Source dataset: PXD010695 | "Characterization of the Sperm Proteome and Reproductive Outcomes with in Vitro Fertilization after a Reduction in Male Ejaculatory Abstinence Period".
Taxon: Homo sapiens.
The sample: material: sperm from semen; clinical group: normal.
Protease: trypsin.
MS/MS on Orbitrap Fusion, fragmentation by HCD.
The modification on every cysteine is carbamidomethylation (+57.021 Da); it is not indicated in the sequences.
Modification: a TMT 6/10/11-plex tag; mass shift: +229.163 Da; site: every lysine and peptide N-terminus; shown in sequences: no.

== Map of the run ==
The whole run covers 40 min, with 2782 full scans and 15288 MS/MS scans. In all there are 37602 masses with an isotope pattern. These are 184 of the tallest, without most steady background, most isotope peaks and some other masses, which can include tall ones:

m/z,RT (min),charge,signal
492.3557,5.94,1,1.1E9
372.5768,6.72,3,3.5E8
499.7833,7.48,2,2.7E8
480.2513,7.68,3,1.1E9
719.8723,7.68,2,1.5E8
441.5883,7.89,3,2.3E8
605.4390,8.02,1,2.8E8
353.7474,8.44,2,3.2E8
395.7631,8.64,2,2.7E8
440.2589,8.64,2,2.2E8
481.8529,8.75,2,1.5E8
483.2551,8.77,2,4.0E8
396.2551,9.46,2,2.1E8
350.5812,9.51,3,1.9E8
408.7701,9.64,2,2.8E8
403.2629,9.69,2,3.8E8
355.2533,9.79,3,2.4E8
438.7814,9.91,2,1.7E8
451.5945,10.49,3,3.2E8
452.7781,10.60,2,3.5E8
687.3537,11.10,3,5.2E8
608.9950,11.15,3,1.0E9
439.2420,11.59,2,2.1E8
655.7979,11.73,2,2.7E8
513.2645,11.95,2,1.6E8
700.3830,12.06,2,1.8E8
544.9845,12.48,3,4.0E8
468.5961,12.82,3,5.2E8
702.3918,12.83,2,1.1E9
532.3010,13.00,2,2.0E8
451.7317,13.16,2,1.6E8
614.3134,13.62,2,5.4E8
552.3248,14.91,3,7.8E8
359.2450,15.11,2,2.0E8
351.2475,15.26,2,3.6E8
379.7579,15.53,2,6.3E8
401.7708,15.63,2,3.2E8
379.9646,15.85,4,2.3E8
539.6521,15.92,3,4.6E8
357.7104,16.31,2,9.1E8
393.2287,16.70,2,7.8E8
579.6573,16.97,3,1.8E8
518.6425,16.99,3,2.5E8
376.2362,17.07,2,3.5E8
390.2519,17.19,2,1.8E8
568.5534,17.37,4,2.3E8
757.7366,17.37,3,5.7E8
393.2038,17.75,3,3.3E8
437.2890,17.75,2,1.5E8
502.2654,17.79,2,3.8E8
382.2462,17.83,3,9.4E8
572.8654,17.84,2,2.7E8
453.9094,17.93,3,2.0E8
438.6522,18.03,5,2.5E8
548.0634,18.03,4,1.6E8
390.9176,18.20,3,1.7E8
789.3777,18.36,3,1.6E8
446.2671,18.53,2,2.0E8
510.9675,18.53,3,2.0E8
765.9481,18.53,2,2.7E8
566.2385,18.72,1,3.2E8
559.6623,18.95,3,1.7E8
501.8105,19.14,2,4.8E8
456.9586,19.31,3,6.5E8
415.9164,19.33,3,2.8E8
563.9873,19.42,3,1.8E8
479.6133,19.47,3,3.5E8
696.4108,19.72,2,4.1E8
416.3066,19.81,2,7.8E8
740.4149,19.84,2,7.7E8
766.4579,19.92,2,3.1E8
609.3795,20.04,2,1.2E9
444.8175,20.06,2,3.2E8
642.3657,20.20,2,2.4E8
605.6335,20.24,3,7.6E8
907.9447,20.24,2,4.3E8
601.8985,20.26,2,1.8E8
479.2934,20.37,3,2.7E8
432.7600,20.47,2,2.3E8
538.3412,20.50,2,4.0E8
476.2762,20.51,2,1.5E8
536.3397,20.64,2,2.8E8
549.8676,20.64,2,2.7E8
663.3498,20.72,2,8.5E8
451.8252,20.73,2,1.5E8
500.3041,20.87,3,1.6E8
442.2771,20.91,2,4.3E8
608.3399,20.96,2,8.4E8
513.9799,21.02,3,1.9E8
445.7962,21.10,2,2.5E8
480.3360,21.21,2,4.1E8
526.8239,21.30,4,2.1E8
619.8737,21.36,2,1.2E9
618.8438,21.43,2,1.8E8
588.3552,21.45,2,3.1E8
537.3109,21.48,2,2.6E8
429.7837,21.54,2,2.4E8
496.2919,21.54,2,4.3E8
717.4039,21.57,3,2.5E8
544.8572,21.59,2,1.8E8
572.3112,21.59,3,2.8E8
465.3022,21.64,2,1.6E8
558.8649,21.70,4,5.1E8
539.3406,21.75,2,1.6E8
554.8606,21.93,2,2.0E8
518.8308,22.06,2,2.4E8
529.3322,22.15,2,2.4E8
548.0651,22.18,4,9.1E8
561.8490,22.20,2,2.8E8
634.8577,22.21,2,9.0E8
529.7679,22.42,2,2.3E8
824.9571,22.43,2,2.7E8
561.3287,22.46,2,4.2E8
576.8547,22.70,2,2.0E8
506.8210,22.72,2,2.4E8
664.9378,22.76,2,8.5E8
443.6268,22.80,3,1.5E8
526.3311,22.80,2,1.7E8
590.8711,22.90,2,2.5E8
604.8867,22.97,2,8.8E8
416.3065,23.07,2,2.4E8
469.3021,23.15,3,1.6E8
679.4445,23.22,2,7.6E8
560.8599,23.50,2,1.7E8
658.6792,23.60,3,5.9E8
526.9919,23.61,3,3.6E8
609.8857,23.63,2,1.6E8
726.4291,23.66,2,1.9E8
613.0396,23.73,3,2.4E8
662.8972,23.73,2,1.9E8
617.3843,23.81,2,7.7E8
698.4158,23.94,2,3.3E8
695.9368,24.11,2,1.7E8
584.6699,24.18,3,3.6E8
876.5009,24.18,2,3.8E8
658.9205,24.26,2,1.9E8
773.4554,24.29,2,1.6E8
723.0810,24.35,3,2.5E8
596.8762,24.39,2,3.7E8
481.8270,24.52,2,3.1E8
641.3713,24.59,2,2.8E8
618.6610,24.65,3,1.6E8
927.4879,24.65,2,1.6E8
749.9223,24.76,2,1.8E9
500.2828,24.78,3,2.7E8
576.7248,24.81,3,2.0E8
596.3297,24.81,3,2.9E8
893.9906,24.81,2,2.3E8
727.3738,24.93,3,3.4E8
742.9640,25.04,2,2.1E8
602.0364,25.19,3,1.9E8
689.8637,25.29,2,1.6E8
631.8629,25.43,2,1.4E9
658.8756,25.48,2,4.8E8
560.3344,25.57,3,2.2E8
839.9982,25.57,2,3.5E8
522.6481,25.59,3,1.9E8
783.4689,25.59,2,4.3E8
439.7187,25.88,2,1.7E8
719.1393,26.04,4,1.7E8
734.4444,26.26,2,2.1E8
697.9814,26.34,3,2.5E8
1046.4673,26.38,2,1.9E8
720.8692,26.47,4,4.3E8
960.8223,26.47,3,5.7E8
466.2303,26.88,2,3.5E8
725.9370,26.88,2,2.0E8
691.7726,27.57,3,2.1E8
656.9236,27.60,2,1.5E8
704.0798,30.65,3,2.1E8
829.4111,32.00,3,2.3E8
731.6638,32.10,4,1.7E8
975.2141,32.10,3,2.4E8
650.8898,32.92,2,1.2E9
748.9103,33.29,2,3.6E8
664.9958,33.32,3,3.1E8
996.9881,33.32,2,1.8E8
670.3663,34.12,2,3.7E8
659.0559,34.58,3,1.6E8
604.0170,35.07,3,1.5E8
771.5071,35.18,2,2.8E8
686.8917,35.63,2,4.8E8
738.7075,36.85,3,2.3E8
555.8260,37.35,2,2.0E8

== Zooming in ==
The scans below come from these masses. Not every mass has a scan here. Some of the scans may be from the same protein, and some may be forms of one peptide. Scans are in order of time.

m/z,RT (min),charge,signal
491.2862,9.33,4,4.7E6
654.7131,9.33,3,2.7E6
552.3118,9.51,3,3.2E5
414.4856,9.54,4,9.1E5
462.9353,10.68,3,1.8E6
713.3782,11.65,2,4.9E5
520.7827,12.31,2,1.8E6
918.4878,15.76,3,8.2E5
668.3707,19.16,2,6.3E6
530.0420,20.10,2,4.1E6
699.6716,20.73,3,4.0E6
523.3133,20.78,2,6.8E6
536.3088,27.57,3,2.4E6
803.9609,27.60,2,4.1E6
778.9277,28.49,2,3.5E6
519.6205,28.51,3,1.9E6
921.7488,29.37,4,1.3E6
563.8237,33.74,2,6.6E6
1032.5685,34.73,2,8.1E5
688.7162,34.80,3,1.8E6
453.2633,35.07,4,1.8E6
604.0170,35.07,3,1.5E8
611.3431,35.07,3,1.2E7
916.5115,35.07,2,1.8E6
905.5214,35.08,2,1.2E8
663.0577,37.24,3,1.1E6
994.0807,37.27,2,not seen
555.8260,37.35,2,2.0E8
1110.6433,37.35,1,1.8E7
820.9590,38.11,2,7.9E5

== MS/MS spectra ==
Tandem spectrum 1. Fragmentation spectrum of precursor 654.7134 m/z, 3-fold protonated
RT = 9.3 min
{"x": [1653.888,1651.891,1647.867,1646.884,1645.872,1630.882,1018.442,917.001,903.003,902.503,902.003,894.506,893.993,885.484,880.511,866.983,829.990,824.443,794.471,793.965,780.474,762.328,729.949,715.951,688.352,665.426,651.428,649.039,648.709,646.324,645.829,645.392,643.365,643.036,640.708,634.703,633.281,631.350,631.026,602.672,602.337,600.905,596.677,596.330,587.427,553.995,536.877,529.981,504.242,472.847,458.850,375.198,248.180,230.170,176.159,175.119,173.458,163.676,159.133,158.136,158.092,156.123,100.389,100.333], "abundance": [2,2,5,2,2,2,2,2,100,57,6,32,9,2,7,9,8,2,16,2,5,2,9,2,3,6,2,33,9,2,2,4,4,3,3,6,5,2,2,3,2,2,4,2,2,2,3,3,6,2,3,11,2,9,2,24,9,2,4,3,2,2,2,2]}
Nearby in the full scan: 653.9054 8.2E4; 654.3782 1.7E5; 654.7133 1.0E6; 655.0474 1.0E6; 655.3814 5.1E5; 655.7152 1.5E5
Matches:
1. KKQQEEEAER | 99%
Protein: Unconventional myosin-VI (MYO6, Q9UM54)
Annotated peaks:
ion	m/z
precursor-NH3(3+)	649.039
b9(2+)	894.506
y1	175.119
b7(2+)	794.471
y3	375.198
precursor-H2O(3+)	648.709
tag ion	230.170
b6(2+)	729.949
b8(2+)	829.990
y4	504.242
b5(2+)	665.426
y5	633.281
b3(2+)	536.877
y9(2+)	688.352
y6	762.328
b4(2+)	600.905
b2(2+)	472.847
b1	587.427
y8	1018.442
y1-NH3	158.092

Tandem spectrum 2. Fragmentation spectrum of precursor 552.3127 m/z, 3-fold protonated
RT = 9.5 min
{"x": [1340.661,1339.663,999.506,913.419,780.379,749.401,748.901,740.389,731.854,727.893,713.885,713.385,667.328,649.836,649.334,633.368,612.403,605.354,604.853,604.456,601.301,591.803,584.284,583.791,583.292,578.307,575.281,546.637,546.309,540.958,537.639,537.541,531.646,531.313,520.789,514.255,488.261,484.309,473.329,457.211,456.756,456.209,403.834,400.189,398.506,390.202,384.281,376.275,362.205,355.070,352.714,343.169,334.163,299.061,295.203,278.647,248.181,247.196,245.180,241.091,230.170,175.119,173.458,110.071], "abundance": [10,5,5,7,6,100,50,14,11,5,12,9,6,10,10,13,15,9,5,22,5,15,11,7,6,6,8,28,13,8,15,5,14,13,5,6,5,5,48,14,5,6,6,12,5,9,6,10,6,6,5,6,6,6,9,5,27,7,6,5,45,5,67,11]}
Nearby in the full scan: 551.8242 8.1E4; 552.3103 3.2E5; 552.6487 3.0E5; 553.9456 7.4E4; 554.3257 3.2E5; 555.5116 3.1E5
Matches:
1. CGHTNNLRPK | 99%
Protein: Ubiquitin-ribosomal protein eL40 fusion protein (UBA52, P62987)
Annotated peaks:
ion	m/z
y2	473.329
tag ion	230.170
precursor-NH3(3+)	546.637
y3-NH3	612.403
b8(2+)	591.803
b6(2+)	457.211
precursor-H2O(3+)	546.309
y9(2+)	633.368
b5(2+)	400.189
b3	584.284
imm H	110.071
y1	376.275
b1	390.202
b8-NH3(2+) M+1	583.791
b6	913.419
b4(2+)	343.169
b8-NH3(2+)	583.292
a1	362.205
b4-H2O(2+)	334.163
y8(2+)	604.853

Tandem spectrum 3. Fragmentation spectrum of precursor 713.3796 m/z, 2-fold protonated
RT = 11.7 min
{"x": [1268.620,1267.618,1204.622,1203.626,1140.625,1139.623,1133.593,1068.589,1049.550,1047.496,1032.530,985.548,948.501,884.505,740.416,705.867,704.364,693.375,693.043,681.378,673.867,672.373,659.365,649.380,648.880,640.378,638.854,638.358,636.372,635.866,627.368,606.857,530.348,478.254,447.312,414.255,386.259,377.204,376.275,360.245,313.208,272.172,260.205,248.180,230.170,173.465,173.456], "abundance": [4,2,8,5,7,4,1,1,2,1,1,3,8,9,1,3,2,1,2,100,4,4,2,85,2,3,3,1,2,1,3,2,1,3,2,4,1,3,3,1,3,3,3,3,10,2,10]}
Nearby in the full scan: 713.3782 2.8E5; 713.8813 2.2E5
Matches:
1. M(+15.99)TPEQM(+15.99)AK | 90%
Protein: Unconventional myosin-VI (MYO6, Q9UM54)
Annotated peaks:
ion	m/z
precursor-CH4SO(2+)	681.378
tag ion	230.170
y6-CH4SO	884.505
y6	948.501
b2-CH4SO	414.255
b1	377.204
b2	478.254
y7-CH4SO	985.548
y1	376.275
y2	447.312
y7	1049.550
y3-CH4SO	530.348
y7-NH3	1032.530

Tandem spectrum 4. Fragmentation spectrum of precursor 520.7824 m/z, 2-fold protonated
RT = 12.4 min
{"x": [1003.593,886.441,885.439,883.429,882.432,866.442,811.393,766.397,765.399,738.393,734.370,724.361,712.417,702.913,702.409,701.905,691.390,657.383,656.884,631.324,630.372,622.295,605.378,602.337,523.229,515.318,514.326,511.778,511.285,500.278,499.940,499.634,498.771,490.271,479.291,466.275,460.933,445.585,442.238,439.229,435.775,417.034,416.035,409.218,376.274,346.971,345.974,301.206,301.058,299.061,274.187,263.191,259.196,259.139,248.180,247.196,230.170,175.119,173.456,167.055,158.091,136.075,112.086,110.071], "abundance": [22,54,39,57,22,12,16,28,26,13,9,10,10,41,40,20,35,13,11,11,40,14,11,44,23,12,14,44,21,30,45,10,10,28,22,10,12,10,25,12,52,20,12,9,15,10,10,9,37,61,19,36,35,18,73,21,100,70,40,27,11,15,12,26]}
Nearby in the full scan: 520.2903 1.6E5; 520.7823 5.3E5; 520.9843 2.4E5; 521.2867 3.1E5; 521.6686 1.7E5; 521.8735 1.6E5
Matches:
1. SGVEYTR | 90%
Protein: Semaphorin-4A (SEMA4A, Q9H3S1)
Annotated peaks:
ion	m/z
tag ion	230.170
y1	175.119
b4	602.337
precursor-H2O(2+)	511.778
b5	765.399
y2-NH3	259.139
imm Y	136.075
y3	439.229
imm R-NH3	112.086
b6	866.442
y1-NH3	158.091
y6	724.361

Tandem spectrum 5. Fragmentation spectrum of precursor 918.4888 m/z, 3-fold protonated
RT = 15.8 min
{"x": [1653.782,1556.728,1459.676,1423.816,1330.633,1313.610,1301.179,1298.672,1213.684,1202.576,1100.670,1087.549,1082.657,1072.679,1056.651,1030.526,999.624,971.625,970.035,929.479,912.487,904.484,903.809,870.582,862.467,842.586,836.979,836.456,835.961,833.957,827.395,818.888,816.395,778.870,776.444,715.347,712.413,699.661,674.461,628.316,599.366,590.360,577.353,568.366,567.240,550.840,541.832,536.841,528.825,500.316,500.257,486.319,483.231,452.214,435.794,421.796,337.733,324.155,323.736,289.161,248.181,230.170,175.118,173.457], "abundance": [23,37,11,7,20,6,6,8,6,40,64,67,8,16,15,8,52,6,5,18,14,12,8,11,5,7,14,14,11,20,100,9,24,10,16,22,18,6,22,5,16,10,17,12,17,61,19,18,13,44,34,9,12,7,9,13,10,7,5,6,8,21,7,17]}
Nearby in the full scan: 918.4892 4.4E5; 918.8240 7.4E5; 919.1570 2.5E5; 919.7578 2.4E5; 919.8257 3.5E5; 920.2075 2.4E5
Matches: none found

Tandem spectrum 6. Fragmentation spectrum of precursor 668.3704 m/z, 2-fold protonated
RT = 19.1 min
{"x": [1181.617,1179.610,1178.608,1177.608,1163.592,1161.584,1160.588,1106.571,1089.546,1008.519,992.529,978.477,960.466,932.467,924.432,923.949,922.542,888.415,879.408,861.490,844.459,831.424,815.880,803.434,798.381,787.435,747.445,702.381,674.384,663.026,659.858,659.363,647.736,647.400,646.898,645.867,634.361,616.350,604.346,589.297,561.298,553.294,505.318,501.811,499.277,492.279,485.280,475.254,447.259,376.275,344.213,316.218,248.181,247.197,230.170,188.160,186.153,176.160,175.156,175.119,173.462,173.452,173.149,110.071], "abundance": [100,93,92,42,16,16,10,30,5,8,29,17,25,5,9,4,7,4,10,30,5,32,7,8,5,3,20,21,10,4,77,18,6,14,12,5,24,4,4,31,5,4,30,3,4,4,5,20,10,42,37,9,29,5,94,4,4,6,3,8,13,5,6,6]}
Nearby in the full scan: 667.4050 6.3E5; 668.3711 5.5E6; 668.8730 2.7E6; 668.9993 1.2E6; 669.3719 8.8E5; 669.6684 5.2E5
Matches:
1. NMNLEEK | 99%
Protein: Dynein regulatory complex subunit 2 (CCDC65, Q8IXS2)
Annotated peaks:
ion	m/z
tag ion	230.170
precursor-NH3(2+)	659.858
y1	376.275
b1	344.213
b5	831.424
b3	589.297
y2	505.318
y5	861.490
y6	992.529
b6	960.466
y3	634.361
b4	702.381
b2	475.254
y4	747.445
precursor-H2O(2+)	659.363
a2	447.259
a4	674.384
a1	316.218
a5	803.434
a6	932.467
y5-NH3	844.459
a3	561.298
y3-H2O	616.350

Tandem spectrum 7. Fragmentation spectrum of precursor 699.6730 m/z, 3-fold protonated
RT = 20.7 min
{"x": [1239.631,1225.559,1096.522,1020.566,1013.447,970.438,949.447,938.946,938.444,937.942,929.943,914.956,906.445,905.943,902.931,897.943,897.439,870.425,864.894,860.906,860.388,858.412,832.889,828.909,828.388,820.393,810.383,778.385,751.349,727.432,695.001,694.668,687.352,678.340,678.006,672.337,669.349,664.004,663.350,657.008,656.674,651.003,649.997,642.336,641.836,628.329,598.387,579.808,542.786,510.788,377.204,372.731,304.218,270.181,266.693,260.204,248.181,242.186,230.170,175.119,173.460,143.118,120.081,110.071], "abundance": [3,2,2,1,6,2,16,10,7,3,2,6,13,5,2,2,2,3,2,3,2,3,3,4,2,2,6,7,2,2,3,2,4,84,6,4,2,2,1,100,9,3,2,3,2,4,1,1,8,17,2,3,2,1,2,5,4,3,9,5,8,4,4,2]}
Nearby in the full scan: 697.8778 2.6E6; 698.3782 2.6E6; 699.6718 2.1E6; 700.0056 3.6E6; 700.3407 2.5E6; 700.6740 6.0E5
Matches:
1. M(+15.99)TGSEFDFEEM(+15.99)KR | 90%
Protein: Rab GDP dissociation inhibitor beta (GDI2, P50395)
Annotated peaks:
ion	m/z
precursor-CH4SO(3+)	678.340
y6-CH4SO(2+)	510.788
b7-CH4SO	949.447
tag ion	230.170
y6(2+)	542.786
y11-CH4SO(2+)	778.385
y11(2+)	810.383
b7	1013.447
y1	175.119
b5-CH4SO	687.352
y12-CH4SO(2+)	828.909
imm F	120.081
y12(2+)	860.906
b5	751.349
y2(2+)	266.693
b8-CH4SO	1096.522
b9-CH4SO	1225.559
b1	377.204
y6-CH4SO	1020.566

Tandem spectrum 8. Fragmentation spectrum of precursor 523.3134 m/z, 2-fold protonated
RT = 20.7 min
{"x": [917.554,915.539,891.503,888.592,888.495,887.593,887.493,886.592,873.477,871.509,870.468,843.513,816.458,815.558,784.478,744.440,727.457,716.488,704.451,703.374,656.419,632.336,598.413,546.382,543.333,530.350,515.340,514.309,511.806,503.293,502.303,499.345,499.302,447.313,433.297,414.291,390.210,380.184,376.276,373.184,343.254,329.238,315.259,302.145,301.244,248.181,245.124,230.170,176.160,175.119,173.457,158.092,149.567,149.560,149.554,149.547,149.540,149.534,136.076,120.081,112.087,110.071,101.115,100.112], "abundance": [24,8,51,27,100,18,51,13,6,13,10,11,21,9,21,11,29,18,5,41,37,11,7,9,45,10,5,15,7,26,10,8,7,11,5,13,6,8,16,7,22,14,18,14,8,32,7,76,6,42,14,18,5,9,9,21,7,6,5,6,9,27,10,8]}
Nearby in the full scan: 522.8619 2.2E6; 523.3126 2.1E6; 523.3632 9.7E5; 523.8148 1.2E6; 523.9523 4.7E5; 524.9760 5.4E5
Matches:
1. LAELAGSR | 99%
Protein: Mucosa-associated lymphoid tissue lymphoma translocation protein 1 (MALT1, Q9UDY8)
Annotated peaks:
ion	m/z
tag ion	230.170
b3	543.333
y1	175.119
y7	703.374
b4	656.419
b5	727.457
y5	503.293
b1	343.254
b6	784.478
a1	315.259
y1-NH3	158.092
precursor-H2O(2+)	514.309
y3-NH3	302.145
b2	414.291
b7	871.509
y6	632.336
a7	843.513
imm R-NH3	112.087
y2-NH3	245.124
y4-NH3	373.184
y4	390.210
a3	515.340

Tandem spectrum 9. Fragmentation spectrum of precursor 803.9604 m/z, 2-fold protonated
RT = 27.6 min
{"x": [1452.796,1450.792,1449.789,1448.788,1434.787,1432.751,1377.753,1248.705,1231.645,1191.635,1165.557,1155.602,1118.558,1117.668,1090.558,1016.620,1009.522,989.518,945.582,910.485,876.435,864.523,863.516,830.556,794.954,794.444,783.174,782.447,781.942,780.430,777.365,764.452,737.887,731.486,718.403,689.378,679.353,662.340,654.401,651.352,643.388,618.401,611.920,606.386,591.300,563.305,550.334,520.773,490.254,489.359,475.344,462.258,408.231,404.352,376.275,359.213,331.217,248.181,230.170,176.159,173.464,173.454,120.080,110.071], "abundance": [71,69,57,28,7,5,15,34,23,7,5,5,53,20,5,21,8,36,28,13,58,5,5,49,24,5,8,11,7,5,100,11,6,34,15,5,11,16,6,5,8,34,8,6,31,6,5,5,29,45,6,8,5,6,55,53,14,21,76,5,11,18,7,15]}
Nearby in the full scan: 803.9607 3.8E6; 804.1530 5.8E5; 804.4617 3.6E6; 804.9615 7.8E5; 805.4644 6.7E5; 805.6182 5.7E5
Matches:
1. EMTADVIELK | 99%
Protein: Isoleucine--tRNA ligase, mitochondrial (IARS2, Q9NSE4)
Annotated peaks:
ion	m/z
b5	777.365
tag ion	230.170
b6	876.435
y1	376.275
b1	359.213
b8	1118.558
y5	830.556
y2	489.359
b7	989.518
y9	1248.705
y3	618.401
y4	731.486
b3	591.300
b2	490.254
y6	945.582
precursor-H2O(2+)	794.954
b9	1231.645
y7	1016.620
y8	1117.668
b4	662.340
a1	331.217
a2	462.258
a3	563.305
y8-H2O(2+)	550.334
a8	1090.558

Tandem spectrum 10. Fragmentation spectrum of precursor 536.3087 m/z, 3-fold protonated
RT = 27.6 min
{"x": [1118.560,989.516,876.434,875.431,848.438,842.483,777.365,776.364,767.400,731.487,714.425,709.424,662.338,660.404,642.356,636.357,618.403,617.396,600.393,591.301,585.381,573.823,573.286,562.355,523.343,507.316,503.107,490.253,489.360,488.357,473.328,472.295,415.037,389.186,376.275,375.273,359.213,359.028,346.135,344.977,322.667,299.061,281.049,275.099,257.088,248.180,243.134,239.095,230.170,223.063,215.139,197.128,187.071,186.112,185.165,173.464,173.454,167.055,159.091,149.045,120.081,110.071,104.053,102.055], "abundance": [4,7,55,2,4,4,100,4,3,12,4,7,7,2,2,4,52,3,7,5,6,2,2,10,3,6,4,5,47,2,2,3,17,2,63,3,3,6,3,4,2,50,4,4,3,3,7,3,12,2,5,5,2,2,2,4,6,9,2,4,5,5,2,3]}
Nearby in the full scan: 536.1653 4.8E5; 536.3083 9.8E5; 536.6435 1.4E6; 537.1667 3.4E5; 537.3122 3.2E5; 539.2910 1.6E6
Same neutral mass as scan 9, at another charge and at about the same time. The peaks in common include that scan's b5, b6, b7, b8, y1, y2, y3 and y4.
Matches:
1. EMTADVIELK | 99%
Protein: Isoleucine--tRNA ligase, mitochondrial (IARS2, Q9NSE4)
Annotated peaks:
ion	m/z
b5	777.365
y1	376.275
b6	876.434
y3	618.403
y2	489.360
tag ion	230.170
y4	731.487
y3-H2O	600.393
int IE	243.134
b4	662.338
b7	989.516
b3	591.301
int IE-CO	215.139
b2	490.253
b8	1118.560
a6	848.438
b1	359.213
imm E	102.055
int AD	187.071
b3-H2O	573.286
imm M	104.053

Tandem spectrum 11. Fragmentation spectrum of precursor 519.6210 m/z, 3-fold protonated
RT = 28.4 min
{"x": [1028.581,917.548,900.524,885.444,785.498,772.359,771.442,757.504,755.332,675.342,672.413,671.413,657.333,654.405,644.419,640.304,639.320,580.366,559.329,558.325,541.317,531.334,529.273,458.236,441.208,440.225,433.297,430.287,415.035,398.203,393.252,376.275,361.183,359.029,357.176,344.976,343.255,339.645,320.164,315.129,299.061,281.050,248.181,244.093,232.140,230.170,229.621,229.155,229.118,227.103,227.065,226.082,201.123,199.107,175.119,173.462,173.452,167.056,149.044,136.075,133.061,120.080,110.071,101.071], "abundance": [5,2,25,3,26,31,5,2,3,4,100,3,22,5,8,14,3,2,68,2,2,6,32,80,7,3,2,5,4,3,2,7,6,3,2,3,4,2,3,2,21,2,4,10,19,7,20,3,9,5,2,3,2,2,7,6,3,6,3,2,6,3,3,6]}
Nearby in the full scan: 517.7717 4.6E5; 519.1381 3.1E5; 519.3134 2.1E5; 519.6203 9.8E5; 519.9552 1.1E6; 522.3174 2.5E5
Matches:
1. LSELLDQAPEGR | 99%
Protein: Mucosa-associated lymphoid tissue lymphoma translocation protein 1 (MALT1, Q9UDY8)
Annotated peaks:
ion	m/z
b4	672.413
y4	458.236
b3	559.329
y5	529.273
y7	772.359
b5	785.498
b6	900.524
y6	657.333
y4(2+)	229.621
y2	232.140
y6-NH3	640.304
int DQ	244.093
int LD	229.118
a4	644.419
y4-NH3	441.208
tag ion	230.170
y1	175.119
y3	361.183
a3	531.334
imm Q	101.071
b4-H2O	654.405
b7	1028.581
b2	430.287
int PE	227.103
b1	343.255
y8	885.444
y7-NH3	755.332
y4-H2O	440.225
y6-H2O	639.320
y6-H2O(2+)	320.164
int PE-CO	199.107
a5	757.504
int DQA	315.129
int LDQ	357.176
int LD-CO	201.123
b3-H2O	541.317

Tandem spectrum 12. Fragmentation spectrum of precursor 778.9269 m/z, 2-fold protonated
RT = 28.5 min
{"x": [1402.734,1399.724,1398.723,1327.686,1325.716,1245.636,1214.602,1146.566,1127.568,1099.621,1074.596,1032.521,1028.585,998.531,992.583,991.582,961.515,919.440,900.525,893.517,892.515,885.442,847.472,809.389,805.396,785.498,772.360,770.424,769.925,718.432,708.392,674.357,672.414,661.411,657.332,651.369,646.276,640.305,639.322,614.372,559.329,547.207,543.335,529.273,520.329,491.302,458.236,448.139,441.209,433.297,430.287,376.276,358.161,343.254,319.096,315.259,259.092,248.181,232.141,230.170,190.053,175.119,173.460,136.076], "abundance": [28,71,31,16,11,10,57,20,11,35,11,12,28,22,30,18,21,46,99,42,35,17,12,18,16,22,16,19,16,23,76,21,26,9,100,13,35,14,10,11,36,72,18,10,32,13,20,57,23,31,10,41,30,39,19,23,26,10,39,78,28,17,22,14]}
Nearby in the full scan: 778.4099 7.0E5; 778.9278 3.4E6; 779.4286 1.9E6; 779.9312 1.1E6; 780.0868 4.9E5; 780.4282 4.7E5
Same neutral mass as scan 11, at another charge and at about the same time. Shared peaks include scan 11's b7, y1, y2, y4, y5, y6, y7 and y8.
Matches:
1. LSELLDQAPEGR | 99%
Protein: Mucosa-associated lymphoid tissue lymphoma translocation protein 1 (MALT1, Q9UDY8)
Annotated peaks:
ion	m/z
y6	657.332
b6	900.525
tag ion	230.170
y11	1214.602
b1	343.254
y2	232.141
b3	559.329
b8	1099.621
b7	1028.585
b4	672.414
y4-NH3	441.209
a1	315.259
y9	998.531
b5	785.498
y4	458.236
precursor-H2O(2+) M+1	770.424
y1	175.119
y8	885.442
precursor-H2O(2+)	769.925
y7	772.360
y6-NH3	640.305
b10	1325.716
y10	1127.568
y6-H2O	639.322
b2	430.287
y5	529.273

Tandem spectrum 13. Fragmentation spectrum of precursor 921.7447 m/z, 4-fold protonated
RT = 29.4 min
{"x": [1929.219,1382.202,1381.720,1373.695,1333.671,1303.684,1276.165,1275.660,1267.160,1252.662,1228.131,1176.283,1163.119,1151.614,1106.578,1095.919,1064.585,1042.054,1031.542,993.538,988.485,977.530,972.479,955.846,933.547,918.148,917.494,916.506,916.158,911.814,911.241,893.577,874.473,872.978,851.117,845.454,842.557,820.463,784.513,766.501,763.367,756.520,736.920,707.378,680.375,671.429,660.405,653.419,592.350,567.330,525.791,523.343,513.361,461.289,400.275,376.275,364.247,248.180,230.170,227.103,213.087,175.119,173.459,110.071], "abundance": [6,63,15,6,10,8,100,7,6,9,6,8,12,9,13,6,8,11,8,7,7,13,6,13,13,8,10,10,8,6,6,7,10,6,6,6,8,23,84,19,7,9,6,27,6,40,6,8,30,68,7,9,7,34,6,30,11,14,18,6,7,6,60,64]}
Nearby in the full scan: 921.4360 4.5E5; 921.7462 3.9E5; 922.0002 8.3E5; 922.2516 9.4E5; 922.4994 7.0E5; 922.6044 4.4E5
Matches:
1. AVLGTIHPDPEIEESKQETSMILDSEK | 99%
Protein: Transport and Golgi organization protein 1 homolog (MIA3, Q5JRA6)
Annotated peaks:
ion	m/z
y18(2+)	1276.165
b6	784.513
b9(2+)	567.330
imm H	110.071
y20(2+)	1382.202
b5	671.429
b7(2+)	461.289
y3	592.350
y1	376.275
y4	707.378
y5	820.463
b6-H2O	766.501
tag ion	230.170
y10	1381.720
y15(2+)	1106.578
y6	933.547
y13(2+)	977.530
y16(2+)	1163.119
y14(2+)	1042.054
precursor-NH3(4+)	917.494
y19(2+)	1333.671
a6	756.520
y8	1151.614
y9	1252.662
b5-H2O	653.419
b24(3+)	1031.542
y7	1064.585
int PD	213.087
b3	513.361
y20-NH3(2+)	1373.695
int PE	227.103
y18(3+)	851.117
b11(2+)	680.375
b2	400.275
b12(2+)	736.920

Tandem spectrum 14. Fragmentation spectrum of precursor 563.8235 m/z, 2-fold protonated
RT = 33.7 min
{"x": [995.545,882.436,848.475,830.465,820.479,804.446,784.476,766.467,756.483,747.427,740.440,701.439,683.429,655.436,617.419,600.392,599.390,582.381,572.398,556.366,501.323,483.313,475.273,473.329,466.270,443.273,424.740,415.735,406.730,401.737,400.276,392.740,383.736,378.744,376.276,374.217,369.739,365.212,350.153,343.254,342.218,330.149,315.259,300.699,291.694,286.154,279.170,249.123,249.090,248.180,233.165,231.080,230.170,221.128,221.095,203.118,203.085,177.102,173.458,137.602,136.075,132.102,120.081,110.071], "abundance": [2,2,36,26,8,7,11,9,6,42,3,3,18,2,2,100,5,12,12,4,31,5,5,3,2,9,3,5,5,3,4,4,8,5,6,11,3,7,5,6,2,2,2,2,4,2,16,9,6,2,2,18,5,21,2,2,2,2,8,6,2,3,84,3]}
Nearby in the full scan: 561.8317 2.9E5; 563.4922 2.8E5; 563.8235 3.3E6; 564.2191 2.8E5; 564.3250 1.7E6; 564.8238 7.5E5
Matches:
1. IGTVM(+15.99)TFL | 99%
Protein: D-dopachrome decarboxylase (DDT, P30046)
Annotated peaks:
ion	m/z
b4	600.392
imm F	120.081
b5	747.427
b6	848.475
b3	501.323
b6-H2O	830.465
int TF-CO	221.128
int M(+15.99)T-H2O	231.080
b5-CH4SO	683.429
y2	279.170
b4-H2O	582.381
a4	572.398
b6-CH4SO	784.476
int TF	249.123
a6	820.479
b1	343.254
int M(+15.99)T	249.090
tag ion	230.170
b3-H2O	483.313
b2	400.276
a3	473.329
y1	132.102
a1	315.259
b7	995.545
int M(+15.99)T-CO	221.095

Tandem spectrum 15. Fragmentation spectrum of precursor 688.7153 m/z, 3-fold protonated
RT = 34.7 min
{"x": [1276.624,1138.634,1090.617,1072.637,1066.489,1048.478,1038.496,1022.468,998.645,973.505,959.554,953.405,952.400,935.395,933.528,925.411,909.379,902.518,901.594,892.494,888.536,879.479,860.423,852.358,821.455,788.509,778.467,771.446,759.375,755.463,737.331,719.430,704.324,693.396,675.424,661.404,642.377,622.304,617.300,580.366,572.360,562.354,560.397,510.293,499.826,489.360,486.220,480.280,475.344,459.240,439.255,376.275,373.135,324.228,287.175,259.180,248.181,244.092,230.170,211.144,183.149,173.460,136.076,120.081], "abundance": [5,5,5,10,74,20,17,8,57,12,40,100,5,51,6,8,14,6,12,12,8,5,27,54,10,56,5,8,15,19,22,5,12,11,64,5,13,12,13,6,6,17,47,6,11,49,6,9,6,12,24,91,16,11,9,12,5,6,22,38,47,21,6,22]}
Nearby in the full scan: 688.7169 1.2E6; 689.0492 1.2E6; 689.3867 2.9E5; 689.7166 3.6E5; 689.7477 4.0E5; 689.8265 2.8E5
Matches:
1. NDYDDTIPILDALK | 99%
Protein: Mucosa-associated lymphoid tissue lymphoma translocation protein 1 (MALT1, Q9UDY8)
Annotated peaks:
ion	m/z
b6	953.405
y1	376.275
b7	1066.489
y4	675.424
y7	998.645
y5	788.509
b5	852.358
b6-H2O	935.395
y2	489.360
int IP-CO	183.149
y3	560.397
int IP	211.144
int PILD	439.255
b4	737.331
tag ion	230.170
b7-H2O	1048.478
a7	1038.496
b3	622.304
b2	459.240
y6	901.594
y7(2+)	499.826
int IPI	324.228
a6	925.411
imm Y	136.076
int PILDA	510.293
b9	1276.624

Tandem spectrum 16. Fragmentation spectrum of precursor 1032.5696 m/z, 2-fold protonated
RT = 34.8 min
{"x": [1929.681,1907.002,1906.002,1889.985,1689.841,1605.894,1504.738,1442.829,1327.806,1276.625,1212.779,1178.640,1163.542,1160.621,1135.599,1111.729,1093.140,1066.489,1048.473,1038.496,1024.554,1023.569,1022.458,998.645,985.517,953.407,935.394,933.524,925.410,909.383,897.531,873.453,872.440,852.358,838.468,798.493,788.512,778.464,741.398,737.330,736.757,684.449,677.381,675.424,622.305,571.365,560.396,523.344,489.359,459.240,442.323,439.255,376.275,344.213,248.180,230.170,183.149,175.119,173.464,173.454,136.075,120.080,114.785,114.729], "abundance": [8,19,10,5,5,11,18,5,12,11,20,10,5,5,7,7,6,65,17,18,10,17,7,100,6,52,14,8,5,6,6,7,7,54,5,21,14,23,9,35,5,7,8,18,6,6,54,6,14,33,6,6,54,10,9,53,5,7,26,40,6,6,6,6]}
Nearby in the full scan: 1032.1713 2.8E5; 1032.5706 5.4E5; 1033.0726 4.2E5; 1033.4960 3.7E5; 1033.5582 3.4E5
The same neutral mass as scan 15, at another charge and at about the same time. The peaks in common include scan 15's b7, b9, y1, y2, y3, y4, y5 and y7.
Matches:
1. NDYDDTIPILDALK | 99%
Protein: Mucosa-associated lymphoid tissue lymphoma translocation protein 1 (MALT1, Q9UDY8)
Annotated peaks:
ion	m/z
y7	998.645
b7	1066.489
b5	852.358
y3	560.396
y1	376.275
tag ion	230.170
b6	953.407
b4	737.330
b2	459.240
y9	1212.779
y4	675.424
b11	1504.738
a7	1038.496
b7-H2O	1048.473
precursor-H2O(2+)	1023.569
y2	489.359
y5	788.512
b6-H2O	935.394
y10	1327.806
y12	1605.894
b9	1276.625
b1	344.213
y8	1111.729
int PILD	439.255
b3	622.305
imm Y	136.075
b8	1163.542
a6	925.410
y11	1442.829

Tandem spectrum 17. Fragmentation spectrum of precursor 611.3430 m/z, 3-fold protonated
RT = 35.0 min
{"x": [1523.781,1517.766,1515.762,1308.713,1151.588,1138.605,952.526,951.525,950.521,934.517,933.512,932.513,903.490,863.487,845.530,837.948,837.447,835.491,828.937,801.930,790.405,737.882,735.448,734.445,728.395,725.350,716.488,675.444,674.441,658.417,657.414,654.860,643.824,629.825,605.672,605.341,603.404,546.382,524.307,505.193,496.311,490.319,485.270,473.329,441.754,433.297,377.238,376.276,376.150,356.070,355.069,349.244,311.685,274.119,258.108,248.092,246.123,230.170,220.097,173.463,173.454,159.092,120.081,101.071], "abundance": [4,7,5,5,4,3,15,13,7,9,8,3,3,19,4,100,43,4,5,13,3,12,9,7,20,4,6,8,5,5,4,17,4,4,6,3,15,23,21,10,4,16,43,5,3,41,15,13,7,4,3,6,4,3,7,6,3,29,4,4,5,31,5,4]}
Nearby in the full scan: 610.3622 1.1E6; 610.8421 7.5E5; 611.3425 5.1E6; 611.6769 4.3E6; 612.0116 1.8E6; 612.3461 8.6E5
Matches: unidentified

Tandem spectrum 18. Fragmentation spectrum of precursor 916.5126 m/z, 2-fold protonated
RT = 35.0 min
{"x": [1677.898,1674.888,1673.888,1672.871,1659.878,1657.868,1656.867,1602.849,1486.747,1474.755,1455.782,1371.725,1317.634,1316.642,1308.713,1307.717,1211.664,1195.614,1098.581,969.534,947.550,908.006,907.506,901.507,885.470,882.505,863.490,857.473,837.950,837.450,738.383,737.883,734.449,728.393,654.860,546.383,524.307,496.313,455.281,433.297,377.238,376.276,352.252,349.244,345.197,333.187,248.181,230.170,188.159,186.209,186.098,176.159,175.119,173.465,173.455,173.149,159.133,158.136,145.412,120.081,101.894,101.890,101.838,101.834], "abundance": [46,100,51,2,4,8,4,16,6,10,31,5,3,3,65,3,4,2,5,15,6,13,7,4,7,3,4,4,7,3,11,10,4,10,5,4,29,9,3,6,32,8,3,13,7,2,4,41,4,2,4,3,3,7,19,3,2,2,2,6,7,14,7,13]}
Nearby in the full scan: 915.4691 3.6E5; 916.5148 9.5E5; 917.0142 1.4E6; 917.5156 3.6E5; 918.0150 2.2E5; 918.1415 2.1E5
Matches:
1. FFPLESWQIGK with a sodium ion in place of a proton (+21.982 Da); the site is not settled | 90%
Protein: D-dopachrome decarboxylase (DDT, P30046)
Annotated peaks:
ion	m/z
y9	1308.713
tag ion	230.170
b1	377.238
y10	1455.782
b2	524.307
precursor-NH3(2+)	908.006
a1	349.244
y10(2+)	728.393
a2	496.313
y1	376.276
b5	885.470
precursor-H2O(2+)	907.506
y2	433.297
imm F	120.081
y6	947.550
y7	1098.581
y9(2+)	654.860
a5	857.473
y8	1211.664
b4	734.449
y3	546.383

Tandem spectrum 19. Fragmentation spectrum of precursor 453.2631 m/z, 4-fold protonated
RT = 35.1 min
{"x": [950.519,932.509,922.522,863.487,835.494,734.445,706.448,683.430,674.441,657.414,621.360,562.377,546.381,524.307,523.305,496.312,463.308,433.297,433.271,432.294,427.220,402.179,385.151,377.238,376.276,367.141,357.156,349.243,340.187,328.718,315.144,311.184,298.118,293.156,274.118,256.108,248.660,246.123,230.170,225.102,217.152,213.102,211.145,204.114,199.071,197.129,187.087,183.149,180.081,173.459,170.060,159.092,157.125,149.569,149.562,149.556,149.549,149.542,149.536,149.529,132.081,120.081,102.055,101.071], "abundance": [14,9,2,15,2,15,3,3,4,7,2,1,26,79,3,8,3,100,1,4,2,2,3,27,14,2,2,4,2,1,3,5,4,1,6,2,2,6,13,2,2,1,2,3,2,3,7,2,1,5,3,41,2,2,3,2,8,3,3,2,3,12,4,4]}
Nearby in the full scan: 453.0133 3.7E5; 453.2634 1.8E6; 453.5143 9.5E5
Against scan 18, this peptide measures about 21.99 Da lighter. Shared peaks include scan 18's b1, b2, b4, y1, y2 and y3. Shifted by that mass: that scan's b5 to 863.487.
Matches:
1. FFPLESWQIGK | 99%
Protein: D-dopachrome decarboxylase (DDT, P30046)
Annotated peaks:
ion	m/z
y2	433.297
b2	524.307
imm W	159.092
b1	377.238
y3	546.381
b5	863.487
b4	734.445
b6	950.519
y1	376.276
tag ion	230.170
imm F	120.081
b6-H2O	932.509
a2	496.312
y4-NH3	657.414
int SW	274.118
int SW-CO	246.123
a1	349.243
y4	674.441
imm Q	101.071
imm E	102.055
int WQ	315.144
a4	706.448
int PL	211.145
int SWQ	402.179
int PL-CO	183.149
a5	835.494
a6	922.522
b3	621.360
int SW-H2O	256.108
int PLE	340.187
y2(2+)	217.152
int PLES	427.220

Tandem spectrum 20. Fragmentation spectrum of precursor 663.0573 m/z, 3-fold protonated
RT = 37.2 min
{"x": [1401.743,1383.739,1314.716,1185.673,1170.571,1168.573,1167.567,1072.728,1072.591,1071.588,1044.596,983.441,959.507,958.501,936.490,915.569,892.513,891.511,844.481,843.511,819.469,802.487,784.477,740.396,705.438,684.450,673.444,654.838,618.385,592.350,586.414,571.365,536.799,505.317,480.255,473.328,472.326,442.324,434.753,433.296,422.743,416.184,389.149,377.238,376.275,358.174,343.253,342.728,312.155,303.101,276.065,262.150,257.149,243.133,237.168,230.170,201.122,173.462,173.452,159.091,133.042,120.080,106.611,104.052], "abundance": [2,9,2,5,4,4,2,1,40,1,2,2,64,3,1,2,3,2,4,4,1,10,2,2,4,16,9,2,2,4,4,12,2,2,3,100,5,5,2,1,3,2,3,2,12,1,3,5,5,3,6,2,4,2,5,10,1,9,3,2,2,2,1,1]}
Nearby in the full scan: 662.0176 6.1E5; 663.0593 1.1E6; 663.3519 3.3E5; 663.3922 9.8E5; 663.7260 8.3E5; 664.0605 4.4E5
Matches:
1. LVELCDLIESIPK | 99%
Protein: Coiled-coil domain-containing protein 38 (CCDC38, Q502W7)
Annotated peaks:
ion	m/z
y2	473.328
b6	959.507
b7	1072.591
b4	684.450
b3	571.365
y1	376.275
y5	802.487
tag ion	230.170
y4	673.444
b10-H2O	1383.739
int CD	276.065
y2(2+)	237.168
b8	1185.673
b2	442.324
b5	844.481
y3	586.414
int LCD	389.149
b1	343.253
y6	915.569
imm C(cam)	133.042
b9	1314.716
a7	1044.596
b10	1401.743
int EL	243.133
y5-H2O	784.477
int SI	201.122

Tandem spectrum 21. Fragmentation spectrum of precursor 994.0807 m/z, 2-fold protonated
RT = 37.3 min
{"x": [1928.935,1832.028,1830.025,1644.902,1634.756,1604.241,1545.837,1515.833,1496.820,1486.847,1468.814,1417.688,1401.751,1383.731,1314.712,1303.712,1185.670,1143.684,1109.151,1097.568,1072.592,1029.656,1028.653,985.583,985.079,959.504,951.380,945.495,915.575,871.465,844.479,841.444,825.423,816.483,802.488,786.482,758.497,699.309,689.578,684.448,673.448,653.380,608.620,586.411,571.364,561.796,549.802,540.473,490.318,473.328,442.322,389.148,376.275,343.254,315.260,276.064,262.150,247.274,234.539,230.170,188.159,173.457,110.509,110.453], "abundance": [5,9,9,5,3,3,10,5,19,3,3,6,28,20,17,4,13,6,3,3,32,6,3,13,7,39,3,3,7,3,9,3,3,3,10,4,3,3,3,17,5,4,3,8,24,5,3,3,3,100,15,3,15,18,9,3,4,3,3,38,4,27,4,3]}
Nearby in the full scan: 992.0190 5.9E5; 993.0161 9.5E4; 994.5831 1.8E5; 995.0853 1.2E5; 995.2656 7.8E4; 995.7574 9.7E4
The same neutral mass as scan 20, in a different charge state and at about the same time. The peaks in common include that scan's b9, b10, y1, y2, y3, y4, y5 and y6.
Matches:
1. LVELCDLIESIPK | 99%
Protein: Coiled-coil domain-containing protein 38 (CCDC38, Q502W7)
Annotated peaks:
ion	m/z
y2	473.328
b6	959.504
tag ion	230.170
b7	1072.592
b10	1401.751
b3	571.364
b10-H2O	1383.731
b11-H2O	1496.820
b1	343.254
b9	1314.712
b4	684.448
y1	376.275
b2	442.322
b8	1185.670
precursor-H2O(2+) M+1	985.583
y11	1545.837
y5	802.488
b5	844.479
a1	315.260
y3	586.411
y6	915.575
precursor-H2O(2+)	985.079
y8	1143.684
y4	673.448
y12	1644.902
y9	1303.712
int LCD	389.148
a5	816.483
y7	1028.653
int CD	276.064

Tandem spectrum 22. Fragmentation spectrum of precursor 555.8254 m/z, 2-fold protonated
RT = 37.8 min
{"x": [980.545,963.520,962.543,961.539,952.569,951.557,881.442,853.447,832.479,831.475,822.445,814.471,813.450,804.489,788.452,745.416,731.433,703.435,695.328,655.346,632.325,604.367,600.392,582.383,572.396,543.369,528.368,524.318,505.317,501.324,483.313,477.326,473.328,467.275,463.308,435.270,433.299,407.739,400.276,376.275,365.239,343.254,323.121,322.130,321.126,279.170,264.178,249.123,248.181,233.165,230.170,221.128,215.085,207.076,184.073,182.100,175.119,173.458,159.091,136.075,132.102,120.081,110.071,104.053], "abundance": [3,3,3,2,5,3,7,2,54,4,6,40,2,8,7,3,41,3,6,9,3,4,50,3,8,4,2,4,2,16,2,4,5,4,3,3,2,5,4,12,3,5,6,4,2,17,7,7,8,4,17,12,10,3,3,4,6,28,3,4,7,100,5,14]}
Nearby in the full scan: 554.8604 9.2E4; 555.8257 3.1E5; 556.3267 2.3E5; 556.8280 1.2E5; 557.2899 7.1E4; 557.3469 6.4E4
Against scan 14, this peptide measures about 16.00 Da lighter. Shared peaks include that scan's b1, b2, b3, b4, y1 and y2. Shifted by that mass: scan 14's b5 to 731.433, b6 to 832.479.
Matches:
1. IGTVMTFL | 99%
Protein: D-dopachrome decarboxylase (DDT, P30046)
Annotated peaks:
ion	m/z
imm F	120.081
b6	832.479
b4	600.392
b5	731.433
b6-H2O	814.471
tag ion	230.170
y2	279.170
b3	501.324
imm M	104.053
int TF-CO	221.128
a6	804.489
a4	572.396
y1	132.102
int TF	249.123
b1	343.254
a3	473.328
b2	400.276
a5	703.435
b4-H2O	582.383
b7-H2O M+1	962.543
b7-H2O	961.539
b3-H2O	483.313

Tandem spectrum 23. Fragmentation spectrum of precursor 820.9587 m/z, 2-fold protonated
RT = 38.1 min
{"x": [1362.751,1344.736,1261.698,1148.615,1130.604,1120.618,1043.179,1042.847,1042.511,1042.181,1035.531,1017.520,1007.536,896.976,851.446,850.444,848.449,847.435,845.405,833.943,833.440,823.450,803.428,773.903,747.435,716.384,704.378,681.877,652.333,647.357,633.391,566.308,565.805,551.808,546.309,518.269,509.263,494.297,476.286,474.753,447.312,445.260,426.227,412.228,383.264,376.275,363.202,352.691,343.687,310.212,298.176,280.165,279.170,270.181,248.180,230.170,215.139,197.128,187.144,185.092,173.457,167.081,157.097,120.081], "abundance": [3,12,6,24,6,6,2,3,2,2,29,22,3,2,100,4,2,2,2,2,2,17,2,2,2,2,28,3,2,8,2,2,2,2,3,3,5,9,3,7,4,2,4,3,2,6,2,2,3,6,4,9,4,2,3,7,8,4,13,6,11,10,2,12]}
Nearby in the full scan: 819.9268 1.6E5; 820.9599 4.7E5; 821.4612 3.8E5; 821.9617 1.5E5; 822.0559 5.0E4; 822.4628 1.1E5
Matches:
1. SQTTGFPSLITIF | 99%
Protein: Protein phosphatase 3 catalytic subunit alpha (PPP3CA, Q08209) (or a close relative)
Annotated peaks:
ion	m/z
b6	851.446
b8	1035.531
b5	704.378
b9	1148.615
b8-H2O	1017.520
a6	823.450
int IT-CO	187.144
imm F	120.081
b11-H2O	1344.736
int PS-H2O	167.081
int PSL-H2O	280.165
int IT	215.139
b4	647.357
tag ion	230.170
b9-H2O	1130.604
a9	1120.618
b10	1261.698
int PS	185.092
y2	279.170
int IT-H2O	197.128
int PSL	298.176
b11	1362.751
a8	1007.536
b3	546.309
int PS-CO	157.097
b2	445.260
b6-H2O	833.440

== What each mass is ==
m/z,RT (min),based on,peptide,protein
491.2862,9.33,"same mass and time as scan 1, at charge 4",KKQQEEEAER,MYO6
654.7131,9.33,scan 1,KKQQEEEAER,MYO6
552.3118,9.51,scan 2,CGHTNNLRPK,UBA52
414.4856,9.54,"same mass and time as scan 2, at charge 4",CGHTNNLRPK,UBA52
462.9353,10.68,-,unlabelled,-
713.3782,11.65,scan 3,M(+15.99)TPEQM(+15.99)AK,MYO6
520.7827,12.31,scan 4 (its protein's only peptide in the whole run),SGVEYTR,SEMA4A (rests on one peptide)
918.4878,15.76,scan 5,unlabelled,-
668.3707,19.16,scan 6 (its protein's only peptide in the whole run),NMNLEEK,CCDC65 (rests on one peptide)
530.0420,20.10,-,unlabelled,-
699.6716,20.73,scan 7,M(+15.99)TGSEFDFEEM(+15.99)KR,GDI2
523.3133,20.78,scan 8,LAELAGSR,MALT1
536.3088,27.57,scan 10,EMTADVIELK,IARS2
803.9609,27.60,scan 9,EMTADVIELK,IARS2
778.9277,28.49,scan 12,LSELLDQAPEGR,MALT1
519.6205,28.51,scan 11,LSELLDQAPEGR,MALT1
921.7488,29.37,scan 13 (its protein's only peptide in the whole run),AVLGTIHPDPEIEESKQETSMILDSEK,MIA3 (rests on one peptide)
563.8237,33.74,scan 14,IGTVM(+15.99)TFL,DDT
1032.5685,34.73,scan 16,NDYDDTIPILDALK,MALT1
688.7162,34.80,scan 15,NDYDDTIPILDALK,MALT1
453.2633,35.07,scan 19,FFPLESWQIGK,DDT
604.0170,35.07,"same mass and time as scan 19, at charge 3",FFPLESWQIGK,DDT
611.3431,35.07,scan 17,unlabelled,-
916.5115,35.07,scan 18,"FFPLESWQIGK, carrying a sodium ion in place of a proton (+21.982 Da) at an undetermined site",DDT
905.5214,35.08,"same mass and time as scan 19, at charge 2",FFPLESWQIGK,DDT
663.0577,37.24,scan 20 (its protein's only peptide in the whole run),LVELCDLIESIPK,CCDC38 (rests on one peptide)
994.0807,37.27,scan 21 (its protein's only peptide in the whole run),LVELCDLIESIPK,CCDC38 (rests on one peptide)
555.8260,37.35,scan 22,IGTVMTFL,DDT
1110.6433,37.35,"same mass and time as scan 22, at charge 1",IGTVMTFL,DDT
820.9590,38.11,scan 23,SQTTGFPSLITIF,PPP3CA (or a close relative)

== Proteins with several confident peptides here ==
- Scans 1 and 3: 2 peptides of Unconventional myosin-VI (MYO6, Q9UM54). These scans cover residues 916-925 and 1053-1060 of its 1294 residues.
- Scans 8, 11, 12, 15 and 16: 3 peptides of Mucosa-associated lymphoid tissue lymphoma translocation protein 1 (MALT1, Q9UDY8). These scans cover residues 41-52, 57-64 and 468-481 of its 824 residues.
- Scans 14, 18, 19 and 22: 2 peptides of D-dopachrome decarboxylase (DDT, P30046). These scans cover residues 100-118 of its 118 residues.